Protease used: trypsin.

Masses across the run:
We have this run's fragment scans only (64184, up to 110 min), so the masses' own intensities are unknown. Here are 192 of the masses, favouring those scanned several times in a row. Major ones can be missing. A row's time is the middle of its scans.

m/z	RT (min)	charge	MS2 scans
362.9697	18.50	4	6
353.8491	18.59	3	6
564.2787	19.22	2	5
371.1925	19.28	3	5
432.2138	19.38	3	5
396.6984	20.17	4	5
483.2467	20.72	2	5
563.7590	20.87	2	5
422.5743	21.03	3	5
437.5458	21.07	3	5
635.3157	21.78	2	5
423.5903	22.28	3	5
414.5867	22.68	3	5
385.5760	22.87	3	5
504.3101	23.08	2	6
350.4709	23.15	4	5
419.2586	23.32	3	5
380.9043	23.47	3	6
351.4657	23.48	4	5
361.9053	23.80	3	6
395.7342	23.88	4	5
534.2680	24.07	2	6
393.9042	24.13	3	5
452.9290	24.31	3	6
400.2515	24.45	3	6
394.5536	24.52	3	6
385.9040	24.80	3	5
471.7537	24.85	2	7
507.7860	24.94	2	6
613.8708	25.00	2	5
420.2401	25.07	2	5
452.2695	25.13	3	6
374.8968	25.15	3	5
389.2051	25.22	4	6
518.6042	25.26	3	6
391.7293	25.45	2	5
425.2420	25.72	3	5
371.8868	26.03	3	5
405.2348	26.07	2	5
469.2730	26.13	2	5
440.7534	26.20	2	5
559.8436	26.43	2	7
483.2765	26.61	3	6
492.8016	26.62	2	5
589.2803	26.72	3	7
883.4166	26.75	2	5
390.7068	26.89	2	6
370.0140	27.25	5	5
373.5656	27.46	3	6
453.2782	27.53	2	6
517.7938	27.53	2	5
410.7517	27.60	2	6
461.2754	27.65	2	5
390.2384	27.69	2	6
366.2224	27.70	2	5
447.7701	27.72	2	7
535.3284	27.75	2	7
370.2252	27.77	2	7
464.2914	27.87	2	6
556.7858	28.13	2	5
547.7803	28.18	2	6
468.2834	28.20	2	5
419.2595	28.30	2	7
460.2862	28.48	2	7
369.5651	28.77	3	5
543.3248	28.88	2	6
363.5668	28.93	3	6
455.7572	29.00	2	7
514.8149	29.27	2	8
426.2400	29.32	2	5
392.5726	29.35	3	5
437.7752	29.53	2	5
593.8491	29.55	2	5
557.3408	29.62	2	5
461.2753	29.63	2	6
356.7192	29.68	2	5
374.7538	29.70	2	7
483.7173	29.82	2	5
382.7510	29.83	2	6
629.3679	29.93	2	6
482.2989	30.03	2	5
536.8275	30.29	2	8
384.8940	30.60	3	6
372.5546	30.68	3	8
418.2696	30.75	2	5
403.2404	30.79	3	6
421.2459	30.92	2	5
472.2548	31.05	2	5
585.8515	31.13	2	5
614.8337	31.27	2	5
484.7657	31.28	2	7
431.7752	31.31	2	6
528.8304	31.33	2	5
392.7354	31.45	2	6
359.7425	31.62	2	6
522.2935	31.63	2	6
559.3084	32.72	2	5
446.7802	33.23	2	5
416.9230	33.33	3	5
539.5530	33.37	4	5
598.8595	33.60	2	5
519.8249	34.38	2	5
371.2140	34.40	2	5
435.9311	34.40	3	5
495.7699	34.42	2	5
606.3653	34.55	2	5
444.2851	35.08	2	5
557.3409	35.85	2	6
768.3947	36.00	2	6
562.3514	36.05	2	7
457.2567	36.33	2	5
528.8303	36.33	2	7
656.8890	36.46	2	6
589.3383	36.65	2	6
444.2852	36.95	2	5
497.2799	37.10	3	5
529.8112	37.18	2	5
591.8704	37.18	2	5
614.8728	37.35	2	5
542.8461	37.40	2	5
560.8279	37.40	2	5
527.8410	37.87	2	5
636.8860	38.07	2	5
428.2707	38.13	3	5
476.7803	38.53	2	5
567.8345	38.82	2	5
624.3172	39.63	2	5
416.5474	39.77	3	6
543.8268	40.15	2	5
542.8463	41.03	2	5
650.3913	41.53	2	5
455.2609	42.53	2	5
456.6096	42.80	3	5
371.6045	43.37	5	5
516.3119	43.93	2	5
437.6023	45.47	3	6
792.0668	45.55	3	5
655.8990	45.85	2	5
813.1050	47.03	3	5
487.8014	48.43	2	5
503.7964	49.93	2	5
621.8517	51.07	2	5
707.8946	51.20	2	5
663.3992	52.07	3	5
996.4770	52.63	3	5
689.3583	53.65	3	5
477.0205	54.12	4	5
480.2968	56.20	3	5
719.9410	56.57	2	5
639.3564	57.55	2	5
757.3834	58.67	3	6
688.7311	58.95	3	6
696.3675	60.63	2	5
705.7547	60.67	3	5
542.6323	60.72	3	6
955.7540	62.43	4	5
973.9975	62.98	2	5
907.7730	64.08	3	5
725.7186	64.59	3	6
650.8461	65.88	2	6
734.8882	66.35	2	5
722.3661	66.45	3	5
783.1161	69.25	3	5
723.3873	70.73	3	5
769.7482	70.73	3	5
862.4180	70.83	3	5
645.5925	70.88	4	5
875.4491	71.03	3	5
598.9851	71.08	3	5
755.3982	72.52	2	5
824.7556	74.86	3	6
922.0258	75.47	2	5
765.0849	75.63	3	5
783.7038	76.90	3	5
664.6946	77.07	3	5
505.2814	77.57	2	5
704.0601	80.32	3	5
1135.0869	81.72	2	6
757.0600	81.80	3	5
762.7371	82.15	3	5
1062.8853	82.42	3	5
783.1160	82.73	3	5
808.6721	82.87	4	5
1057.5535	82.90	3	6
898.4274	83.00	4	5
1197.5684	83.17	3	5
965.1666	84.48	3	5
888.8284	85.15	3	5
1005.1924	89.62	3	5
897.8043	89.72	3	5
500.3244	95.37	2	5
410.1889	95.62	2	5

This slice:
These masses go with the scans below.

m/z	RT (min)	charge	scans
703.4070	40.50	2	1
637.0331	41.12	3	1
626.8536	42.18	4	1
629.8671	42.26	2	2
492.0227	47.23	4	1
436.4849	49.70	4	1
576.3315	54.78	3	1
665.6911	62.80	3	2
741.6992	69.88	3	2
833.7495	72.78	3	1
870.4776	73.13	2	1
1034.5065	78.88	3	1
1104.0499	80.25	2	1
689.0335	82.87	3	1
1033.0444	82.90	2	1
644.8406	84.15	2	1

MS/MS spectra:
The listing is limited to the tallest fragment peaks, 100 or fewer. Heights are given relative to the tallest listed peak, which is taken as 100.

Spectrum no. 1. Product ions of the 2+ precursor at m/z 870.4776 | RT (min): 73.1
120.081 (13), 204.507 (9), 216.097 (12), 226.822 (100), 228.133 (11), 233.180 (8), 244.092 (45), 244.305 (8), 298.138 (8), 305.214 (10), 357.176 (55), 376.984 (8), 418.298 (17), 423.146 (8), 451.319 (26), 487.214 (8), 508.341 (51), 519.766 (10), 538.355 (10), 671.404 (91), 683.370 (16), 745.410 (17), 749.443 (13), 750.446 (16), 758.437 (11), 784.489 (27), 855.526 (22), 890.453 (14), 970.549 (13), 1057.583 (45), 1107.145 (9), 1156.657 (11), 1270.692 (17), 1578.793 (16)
Putative peptide: NEILNVSDAIYGK(tmtpro)
How sure: confident
Annotated peaks:
ion	m/z
a2	216.10
internal LN	228.13
b2	244.09
whole tag	305.21
b3	357.18
y1	451.32
y2	508.34
y3	671.40
b6	683.37
y4	784.49
y5	855.53
y6	970.55
y7	1057.58
y8	1156.66
y9	1270.69

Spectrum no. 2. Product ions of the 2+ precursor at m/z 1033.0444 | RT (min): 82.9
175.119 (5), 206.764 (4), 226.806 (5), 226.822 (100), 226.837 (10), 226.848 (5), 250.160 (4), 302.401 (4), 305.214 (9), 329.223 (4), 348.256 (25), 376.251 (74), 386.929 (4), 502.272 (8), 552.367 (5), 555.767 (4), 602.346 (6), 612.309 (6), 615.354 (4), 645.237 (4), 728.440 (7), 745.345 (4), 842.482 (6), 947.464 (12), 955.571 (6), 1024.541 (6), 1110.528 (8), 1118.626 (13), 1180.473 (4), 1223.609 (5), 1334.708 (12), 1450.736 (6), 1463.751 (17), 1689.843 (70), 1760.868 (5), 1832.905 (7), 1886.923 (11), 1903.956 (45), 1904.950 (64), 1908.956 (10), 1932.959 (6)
Putative peptide: (tmtpro)-APEESEYLNLIANAAR
How sure: confident
Annotated peaks:
ion	m/z
y1	175.12
whole tag	305.21
a1	348.26
b1	376.25
y5	502.27
b3	602.35
y6	615.35
y7	728.44
y8	842.48
b6	947.46
y9	955.57
prec-NH3^2+	1024.54
b7	1110.53
y10	1118.63
b8	1223.61
y12	1334.71
b10	1450.74
y13	1463.75
y15	1689.84

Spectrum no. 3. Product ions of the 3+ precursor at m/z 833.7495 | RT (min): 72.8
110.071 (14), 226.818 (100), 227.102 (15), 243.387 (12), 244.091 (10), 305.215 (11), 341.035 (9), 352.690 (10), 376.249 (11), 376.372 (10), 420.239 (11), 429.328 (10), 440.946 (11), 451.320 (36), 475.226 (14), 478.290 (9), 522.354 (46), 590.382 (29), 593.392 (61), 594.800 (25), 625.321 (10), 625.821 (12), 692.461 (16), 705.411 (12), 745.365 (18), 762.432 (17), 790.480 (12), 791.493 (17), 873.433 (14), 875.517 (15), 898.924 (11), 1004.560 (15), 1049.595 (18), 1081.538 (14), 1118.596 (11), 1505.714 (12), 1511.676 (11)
Putative peptide: (tmtpro)-DFHINEAGMVAHAVLDENGR
How sure: fairly confident
Annotated peaks:
ion	m/z
imm. H	110.07
whole tag	305.22
b3^2+	352.69
b1	420.24
y4	475.23
b8^2+	594.80
b11^2+	745.37
y8	873.43
y10	1081.54
Another precursor seems to contribute: (tmtpro)-ATIDGLENMNSPEMVAAK(tmtpro) [z=3] - y1 451.32, y2 522.35, b3 590.38, y3 593.39, y4 692.46, b4 705.41, b5 762.43, b6 875.52, b7 1004.56, y7 1049.60, b8 1118.60

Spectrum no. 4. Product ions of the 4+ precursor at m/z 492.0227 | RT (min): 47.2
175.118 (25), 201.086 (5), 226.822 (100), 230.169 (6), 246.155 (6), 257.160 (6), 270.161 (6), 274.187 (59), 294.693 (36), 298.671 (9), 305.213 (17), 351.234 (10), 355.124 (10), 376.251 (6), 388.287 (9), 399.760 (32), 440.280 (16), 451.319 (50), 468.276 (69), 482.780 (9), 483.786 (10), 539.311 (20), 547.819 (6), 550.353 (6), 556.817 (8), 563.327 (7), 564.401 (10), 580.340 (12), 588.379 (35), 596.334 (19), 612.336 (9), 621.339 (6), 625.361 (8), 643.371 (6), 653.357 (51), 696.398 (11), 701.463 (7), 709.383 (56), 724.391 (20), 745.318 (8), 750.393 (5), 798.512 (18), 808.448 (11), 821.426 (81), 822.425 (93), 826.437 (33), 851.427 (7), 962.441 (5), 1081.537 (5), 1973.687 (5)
Putative peptide: (tmtpro)-YAGGAEENAPLHK(tmtpro)
How sure: confident
Annotated peaks:
ion	m/z
y2^2+	294.69
whole tag	305.21
y3^2+	351.23
y4^2+	399.76
a1	440.28
y1	451.32
b1	468.28
y6-NH3^2+	483.79
b2	539.31
y7-H2O^2+	547.82
y7^2+	556.82
y2	588.38
b3	596.33
y8-H2O^2+	612.34
y8^2+	621.34
a4	625.36
b4	653.36
a5	696.40
y3	701.46
b5	724.39
y4	798.51

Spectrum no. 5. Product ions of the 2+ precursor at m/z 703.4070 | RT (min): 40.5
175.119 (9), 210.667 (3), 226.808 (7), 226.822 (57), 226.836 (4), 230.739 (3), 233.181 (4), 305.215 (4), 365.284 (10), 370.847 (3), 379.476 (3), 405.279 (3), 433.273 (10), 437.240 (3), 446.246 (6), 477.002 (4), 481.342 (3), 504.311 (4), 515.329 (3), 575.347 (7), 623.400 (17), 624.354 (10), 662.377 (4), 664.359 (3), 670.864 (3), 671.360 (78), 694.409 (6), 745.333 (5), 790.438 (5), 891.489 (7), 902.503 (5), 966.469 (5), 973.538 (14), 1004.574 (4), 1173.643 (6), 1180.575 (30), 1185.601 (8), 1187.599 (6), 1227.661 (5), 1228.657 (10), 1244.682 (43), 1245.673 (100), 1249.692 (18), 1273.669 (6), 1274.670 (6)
Putative peptide: (tmtpro)-QAASQTLQVR
How sure: fairly confident
Annotated peaks:
ion	m/z
y1	175.12
whole tag	305.22
a1	405.28
b1	433.27
b2	504.31
y4	515.33
b3	575.35
b4	662.38
prec-H2O^2+	694.41
b5	790.44
b6	891.49
y8	902.50
y9	973.54
b7	1004.57

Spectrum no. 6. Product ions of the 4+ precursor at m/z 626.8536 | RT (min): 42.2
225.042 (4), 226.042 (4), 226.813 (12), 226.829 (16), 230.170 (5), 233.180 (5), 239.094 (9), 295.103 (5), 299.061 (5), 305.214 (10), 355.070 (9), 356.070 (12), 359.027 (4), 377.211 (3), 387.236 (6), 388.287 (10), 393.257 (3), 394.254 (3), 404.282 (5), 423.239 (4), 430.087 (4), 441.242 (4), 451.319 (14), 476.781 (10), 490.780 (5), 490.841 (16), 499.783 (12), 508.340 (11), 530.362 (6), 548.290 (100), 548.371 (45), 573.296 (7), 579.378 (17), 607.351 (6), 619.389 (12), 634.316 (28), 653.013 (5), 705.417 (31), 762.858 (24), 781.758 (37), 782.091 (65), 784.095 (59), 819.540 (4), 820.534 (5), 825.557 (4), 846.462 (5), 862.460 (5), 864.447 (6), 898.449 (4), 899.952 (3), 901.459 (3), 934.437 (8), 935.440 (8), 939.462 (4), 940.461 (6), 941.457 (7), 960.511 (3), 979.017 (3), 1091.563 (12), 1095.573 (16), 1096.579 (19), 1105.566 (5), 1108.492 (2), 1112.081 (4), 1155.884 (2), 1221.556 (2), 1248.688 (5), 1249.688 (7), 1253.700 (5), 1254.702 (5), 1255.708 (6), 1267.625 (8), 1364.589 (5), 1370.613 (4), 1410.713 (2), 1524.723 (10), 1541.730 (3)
Putative peptide: (tmtpro)-YREQVN(deam)GDAADK(tmtpro)PK(tmtpro)
How sure: confident
Annotated peaks:
ion	m/z
whole tag	305.21
b3^2+	377.21
b4^2+	441.24
y1	451.32
b5^2+	490.78
y3^2+	490.84
y2-H2O	530.36
b6^2+	548.29
y2	548.37
b2-NH3	607.35
y6^2+	619.39
b8^2+	634.32
b12^3+	653.01
y8^2+	705.42
b11^2+	762.86
b4-NH3	864.45
b12^2+	979.02
b6	1095.57
b6 13C	1096.58
b8	1267.63
b11	1524.72

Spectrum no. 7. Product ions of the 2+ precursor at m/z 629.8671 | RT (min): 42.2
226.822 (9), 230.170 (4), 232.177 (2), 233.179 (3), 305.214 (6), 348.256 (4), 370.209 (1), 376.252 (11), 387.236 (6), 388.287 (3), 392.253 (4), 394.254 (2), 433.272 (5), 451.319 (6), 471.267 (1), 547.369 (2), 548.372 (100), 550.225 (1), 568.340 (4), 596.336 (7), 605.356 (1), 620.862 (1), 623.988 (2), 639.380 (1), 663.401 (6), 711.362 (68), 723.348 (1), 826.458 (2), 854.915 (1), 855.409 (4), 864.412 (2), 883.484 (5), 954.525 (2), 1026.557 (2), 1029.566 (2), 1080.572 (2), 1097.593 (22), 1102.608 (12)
Putative peptide: not identified

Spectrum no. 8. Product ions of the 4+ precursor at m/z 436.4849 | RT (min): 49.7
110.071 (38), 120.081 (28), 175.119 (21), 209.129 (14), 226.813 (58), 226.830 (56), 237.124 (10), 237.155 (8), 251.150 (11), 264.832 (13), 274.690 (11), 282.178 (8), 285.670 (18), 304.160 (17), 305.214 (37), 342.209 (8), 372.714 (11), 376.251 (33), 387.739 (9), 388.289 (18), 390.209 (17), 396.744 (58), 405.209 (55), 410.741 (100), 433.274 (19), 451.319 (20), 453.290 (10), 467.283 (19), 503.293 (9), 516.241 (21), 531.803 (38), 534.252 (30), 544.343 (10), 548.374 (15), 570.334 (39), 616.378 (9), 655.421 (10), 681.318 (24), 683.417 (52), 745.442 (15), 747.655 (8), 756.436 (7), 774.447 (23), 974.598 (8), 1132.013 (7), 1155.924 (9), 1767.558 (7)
Putative peptide: (tmtpro)-QHLHLEFETER
How sure: confident
Annotated peaks:
ion	m/z
imm. H	110.07
imm. F	120.08
y1	175.12
internal HL	251.15
b2^2+	285.67
y2	304.16
whole tag	305.21
b3^2+	342.21
y3	405.21
b4^2+	410.74
b1	433.27
b5^2+	467.28
y4-H2O	516.24
b6^2+	531.80
y4	534.25
b2	570.33
a3	655.42
y5	681.32
b3	683.42

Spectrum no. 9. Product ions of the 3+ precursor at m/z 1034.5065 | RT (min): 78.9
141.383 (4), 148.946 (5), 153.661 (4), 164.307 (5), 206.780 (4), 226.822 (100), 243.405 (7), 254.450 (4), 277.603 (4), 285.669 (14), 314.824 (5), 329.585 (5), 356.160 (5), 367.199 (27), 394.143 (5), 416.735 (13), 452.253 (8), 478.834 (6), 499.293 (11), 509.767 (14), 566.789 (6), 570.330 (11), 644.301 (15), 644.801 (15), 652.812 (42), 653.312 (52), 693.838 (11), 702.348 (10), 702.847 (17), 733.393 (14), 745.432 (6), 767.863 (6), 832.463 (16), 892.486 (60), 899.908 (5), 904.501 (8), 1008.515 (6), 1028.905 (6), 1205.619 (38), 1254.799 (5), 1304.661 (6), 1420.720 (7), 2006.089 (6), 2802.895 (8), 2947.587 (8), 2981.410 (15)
Putative peptide: (tmtpro)-GHAYVADNGDVMFDVPTDPTYGVLSR isolated at M+1
How sure: confident
Annotated peaks:
ion	m/z
b3^2+	285.67
b4^2+	367.20
internal MFD	394.14
b5^2+	416.74
b6^2+	452.25
b2	499.29
b7^2+	509.77
b8^2+	566.79
b3	570.33
b10-NH3^2+	644.30
b10-NH3^2+ 13C	644.80
b10^2+	652.81
b10^2+ 13C	653.31
b11-NH3^2+	693.84
b11^2+	702.35
b11^2+ 13C	702.85
b4	733.39
b12^2+	767.86
b5	832.46
y8	892.49
y11	1205.62

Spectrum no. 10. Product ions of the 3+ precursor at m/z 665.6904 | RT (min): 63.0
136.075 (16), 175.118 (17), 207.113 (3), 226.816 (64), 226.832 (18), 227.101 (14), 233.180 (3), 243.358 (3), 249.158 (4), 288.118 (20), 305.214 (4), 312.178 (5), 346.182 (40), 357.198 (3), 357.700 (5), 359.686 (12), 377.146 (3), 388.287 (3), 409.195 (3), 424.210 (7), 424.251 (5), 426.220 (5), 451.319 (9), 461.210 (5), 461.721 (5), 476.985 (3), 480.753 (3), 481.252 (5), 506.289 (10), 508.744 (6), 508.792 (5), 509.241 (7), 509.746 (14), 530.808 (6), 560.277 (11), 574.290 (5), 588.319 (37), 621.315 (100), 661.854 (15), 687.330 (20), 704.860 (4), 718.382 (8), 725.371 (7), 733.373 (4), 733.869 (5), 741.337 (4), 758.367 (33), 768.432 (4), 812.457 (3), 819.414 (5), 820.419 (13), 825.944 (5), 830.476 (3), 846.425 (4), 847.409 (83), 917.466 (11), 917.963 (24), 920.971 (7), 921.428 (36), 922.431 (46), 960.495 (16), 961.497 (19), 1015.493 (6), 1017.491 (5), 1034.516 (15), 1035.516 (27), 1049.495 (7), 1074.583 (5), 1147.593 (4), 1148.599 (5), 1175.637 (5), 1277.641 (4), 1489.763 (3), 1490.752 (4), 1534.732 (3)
Putative peptide: (tmtpro)-RELGSVNDFIVDGNR
How sure: confident
Annotated peaks:
ion	m/z
y1	175.12
whole tag	305.21
y3	346.18
b5^2+	424.25
y4	461.21
b7^2+	530.81
y5	560.28
b8^2+	588.32
b9^2+	661.85
y7	820.42
b5-NH3	830.48
y9	1049.50
b8	1175.64
y14	1534.73
Another precursor seems to contribute: (tmtpro)-SNDPELLYANFNHR [z=3] - y2 312.18, y3 426.22, b2 506.29, b3 621.32, y5 687.33, y6 758.37, b5 847.41, y7 921.43, b6 960.50, y8 1034.52, y9 1147.59

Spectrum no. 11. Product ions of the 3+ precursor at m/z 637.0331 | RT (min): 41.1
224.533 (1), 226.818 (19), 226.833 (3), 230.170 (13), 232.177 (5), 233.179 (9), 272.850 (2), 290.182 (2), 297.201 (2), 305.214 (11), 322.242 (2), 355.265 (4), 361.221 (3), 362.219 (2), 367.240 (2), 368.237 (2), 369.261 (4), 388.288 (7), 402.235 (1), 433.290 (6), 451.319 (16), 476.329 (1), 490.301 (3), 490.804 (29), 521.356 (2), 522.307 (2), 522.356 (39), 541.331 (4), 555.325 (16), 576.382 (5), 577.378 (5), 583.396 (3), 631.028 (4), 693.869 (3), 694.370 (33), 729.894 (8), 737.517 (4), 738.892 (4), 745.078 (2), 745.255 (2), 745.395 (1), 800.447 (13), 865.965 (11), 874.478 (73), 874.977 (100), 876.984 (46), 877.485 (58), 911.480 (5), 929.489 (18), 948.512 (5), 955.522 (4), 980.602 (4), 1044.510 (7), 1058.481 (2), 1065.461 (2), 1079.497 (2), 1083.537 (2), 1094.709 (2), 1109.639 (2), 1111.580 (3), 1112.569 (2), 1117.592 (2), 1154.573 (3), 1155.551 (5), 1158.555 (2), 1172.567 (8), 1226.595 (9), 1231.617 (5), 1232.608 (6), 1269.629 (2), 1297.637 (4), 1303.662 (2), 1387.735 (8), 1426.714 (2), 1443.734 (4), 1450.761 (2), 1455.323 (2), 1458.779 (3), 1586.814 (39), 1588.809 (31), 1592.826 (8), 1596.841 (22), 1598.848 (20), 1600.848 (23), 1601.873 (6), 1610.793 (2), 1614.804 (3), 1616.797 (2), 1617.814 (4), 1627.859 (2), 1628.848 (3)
Putative peptide: (tmtpro)-K(tmtpro)QDEYDAK(tmtpro)
How sure: confident
Annotated peaks:
ion	m/z
whole tag	305.21
b1^2+	369.26
b2^2+	433.29
y1	451.32
b3^2+	490.80
y2	522.36
b4^2+	555.33
prec-H2O^3+	631.03
b6^2+	694.37
b7^2+	729.89
b1	737.52
y4	800.45
y5-H2O	911.48
y5	929.49
b3	980.60
y6	1044.51
b4	1109.64
y7-H2O	1154.57
y7-NH3	1155.55
y7	1172.57
b6	1387.74
b7	1458.78

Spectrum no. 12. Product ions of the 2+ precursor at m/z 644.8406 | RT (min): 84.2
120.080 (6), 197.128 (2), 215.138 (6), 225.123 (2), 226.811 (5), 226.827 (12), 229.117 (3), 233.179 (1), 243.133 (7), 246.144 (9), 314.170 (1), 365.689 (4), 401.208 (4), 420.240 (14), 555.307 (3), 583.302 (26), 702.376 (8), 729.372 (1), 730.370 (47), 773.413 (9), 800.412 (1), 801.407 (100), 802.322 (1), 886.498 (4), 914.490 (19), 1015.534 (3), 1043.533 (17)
Putative peptide: (tmtpro)-DYFAIELN
How sure: confident
Annotated peaks:
ion	m/z
imm. F	120.08
internal IE-CO	215.14
internal IE-H2O	225.12
y2-NH3	229.12
internal IE	243.13
y2	246.14
internal AIE	314.17
b1	420.24
a2	555.31
b2	583.30
a3	702.38
b3	730.37
a4	773.41
b4	801.41
a5	886.50
b5	914.49
a6	1015.53
b6	1043.53

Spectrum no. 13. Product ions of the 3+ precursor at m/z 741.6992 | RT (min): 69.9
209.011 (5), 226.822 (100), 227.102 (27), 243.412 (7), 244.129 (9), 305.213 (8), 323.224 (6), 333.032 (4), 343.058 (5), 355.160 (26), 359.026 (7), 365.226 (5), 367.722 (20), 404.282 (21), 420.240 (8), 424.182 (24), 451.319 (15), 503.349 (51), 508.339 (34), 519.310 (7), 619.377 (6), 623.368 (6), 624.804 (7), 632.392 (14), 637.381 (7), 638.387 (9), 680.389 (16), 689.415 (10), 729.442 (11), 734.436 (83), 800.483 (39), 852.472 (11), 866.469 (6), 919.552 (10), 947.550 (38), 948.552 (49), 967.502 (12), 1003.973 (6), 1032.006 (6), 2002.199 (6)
Putative peptide: (tmtpro)-DVLGYDM(ox)ENWGDGK(tmtpro)
How sure: confident
Annotated peaks:
ion	m/z
whole tag	305.21
b1	420.24
y1	451.32
y2	508.34
b2	519.31
y3	623.37
b3	632.39
y4	680.39
b4	689.42
b5	852.47
y5	866.47
b6	967.50

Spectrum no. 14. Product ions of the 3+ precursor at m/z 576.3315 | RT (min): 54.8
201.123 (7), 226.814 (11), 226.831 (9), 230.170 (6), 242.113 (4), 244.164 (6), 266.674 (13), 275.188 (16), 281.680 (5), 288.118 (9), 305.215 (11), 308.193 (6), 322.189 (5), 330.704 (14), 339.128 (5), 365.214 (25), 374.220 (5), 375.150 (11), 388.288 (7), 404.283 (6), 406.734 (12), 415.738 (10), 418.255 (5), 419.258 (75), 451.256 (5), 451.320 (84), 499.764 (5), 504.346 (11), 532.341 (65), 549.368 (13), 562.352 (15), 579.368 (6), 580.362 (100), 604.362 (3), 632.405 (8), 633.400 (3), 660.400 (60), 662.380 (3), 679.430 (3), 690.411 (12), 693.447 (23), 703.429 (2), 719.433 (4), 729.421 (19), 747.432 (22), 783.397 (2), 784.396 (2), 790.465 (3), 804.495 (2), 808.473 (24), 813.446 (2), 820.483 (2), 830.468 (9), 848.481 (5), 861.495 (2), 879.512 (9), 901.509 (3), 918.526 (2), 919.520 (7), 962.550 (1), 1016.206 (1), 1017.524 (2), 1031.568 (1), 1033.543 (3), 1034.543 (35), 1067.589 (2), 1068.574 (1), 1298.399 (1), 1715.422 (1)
Putative peptide: (tmtpro)-NLQSTADLEK(tmtpro)
How sure: confident
Annotated peaks:
ion	m/z
y2-H2O^2+	281.68
internal TAD	288.12
whole tag	305.22
internal STAD	375.15
b1	419.26
y1	451.32
a2	504.35
b2	532.34
y2-H2O	562.35
y2	580.36
a3	632.41
b3	660.40
y3	693.45
a4	719.43
b4-H2O	729.42
b4	747.43
y4-H2O	790.47
y4	808.47
a5	820.48
b5-H2O	830.47
b5	848.48
y5-H2O	861.50
y5	879.51
b6-H2O	901.51
b6	919.52
y6-H2O	962.55
b7-NH3	1017.52
b7	1034.54
y7	1067.59

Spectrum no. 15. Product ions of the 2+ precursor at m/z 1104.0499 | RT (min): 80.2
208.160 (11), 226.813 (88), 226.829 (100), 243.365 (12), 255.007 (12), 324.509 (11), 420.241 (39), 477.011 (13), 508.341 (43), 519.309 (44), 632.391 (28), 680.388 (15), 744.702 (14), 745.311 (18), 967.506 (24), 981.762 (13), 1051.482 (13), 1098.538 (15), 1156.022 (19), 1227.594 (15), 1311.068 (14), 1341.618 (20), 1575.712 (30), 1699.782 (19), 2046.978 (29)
Against scan 13, the neutral mass is about 15.99 Da lighter. The peaks in common include that scan's b1, b2, b3, b6, y2 and y4.
Putative peptide: (tmtpro)-DVLGYDMENWGDGK(tmtpro)
How sure: confident
Annotated peaks:
ion	m/z
b1	420.24
y2	508.34
b2	519.31
b3	632.39
y4	680.39
b6	967.51
b7	1098.54
b8	1227.59
b9	1341.62
y11	1575.71
b12	1699.78

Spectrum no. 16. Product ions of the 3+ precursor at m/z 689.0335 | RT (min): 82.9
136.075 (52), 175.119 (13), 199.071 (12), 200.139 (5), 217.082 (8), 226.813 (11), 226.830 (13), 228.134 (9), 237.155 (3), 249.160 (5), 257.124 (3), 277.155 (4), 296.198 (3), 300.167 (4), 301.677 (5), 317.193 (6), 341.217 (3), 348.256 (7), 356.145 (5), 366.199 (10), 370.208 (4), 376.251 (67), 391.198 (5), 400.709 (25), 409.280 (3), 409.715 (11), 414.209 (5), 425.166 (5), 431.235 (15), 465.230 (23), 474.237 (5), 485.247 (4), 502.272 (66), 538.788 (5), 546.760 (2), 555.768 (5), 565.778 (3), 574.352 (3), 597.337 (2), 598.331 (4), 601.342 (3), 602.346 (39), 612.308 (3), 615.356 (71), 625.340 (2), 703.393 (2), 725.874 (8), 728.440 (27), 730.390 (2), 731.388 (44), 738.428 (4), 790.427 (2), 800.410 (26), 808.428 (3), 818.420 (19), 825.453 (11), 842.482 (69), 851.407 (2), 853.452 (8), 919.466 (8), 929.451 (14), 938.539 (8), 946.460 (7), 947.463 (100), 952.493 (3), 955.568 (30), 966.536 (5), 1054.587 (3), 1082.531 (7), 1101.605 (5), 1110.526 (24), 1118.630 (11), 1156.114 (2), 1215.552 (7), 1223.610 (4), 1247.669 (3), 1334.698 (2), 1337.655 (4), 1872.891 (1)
The same neutral mass as scan 2, at another charge and at about the same time. The peaks in common include scan 2's y1, y5, y6, y7, y8, y9, y10 and y12.
Putative peptide: (tmtpro)-APEESEYLNLIANAAR
How sure: confident
Annotated peaks:
ion	m/z
imm. Y	136.08
y1	175.12
internal ES-H2O	199.07
internal LN-CO	200.14
internal ES	217.08
internal LN	228.13
internal YL-CO	249.16
internal ANA	257.12
internal YL	277.16
y3-NH3	300.17
y3	317.19
internal LNL	341.22
a1	348.26
internal PEE	356.15
internal IANA	370.21
b1	376.25
internal YLN	391.20
y4-NH3	414.21
y4	431.24
y5-NH3	485.25
y5	502.27
a3	574.35
y6-NH3	598.33
b3	602.35
y6	615.36
a4	703.39
y7	728.44
b4	731.39
a5	790.43
b5-H2O	800.41
b5	818.42
y8-NH3	825.45
y8	842.48
a6	919.47
b6-H2O	929.45
y9-NH3	938.54
b6	947.46
y9	955.57
a7	1082.53
y10-NH3	1101.61
b7	1110.53
y10	1118.63
b8	1223.61
y11	1247.67
y12	1334.70
b9	1337.66

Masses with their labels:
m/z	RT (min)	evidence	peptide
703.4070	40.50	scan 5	(tmtpro)-QAASQTLQVR
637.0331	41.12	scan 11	(tmtpro)-K(tmtpro)QDEYDAK(tmtpro)
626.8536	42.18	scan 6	(tmtpro)-YREQVN(deam)GDAADK(tmtpro)PK(tmtpro)
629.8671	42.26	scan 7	unknown
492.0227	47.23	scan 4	(tmtpro)-YAGGAEENAPLHK(tmtpro)
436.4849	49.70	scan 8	(tmtpro)-QHLHLEFETER
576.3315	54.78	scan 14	(tmtpro)-NLQSTADLEK(tmtpro)
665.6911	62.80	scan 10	(tmtpro)-RELGSVNDFIVDGNR
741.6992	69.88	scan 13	(tmtpro)-DVLGYDM(ox)ENWGDGK(tmtpro)
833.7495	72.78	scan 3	(tmtpro)-DFHINEAGMVAHAVLDENGR
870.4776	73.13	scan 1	NEILNVSDAIYGK(tmtpro)
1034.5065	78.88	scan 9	(tmtpro)-GHAYVADNGDVMFDVPTDPTYGVLSR isolated at M+1
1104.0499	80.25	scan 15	(tmtpro)-DVLGYDMENWGDGK(tmtpro)
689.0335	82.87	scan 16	(tmtpro)-APEESEYLNLIANAAR
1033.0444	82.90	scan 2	(tmtpro)-APEESEYLNLIANAAR
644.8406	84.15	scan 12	(tmtpro)-DYFAIELN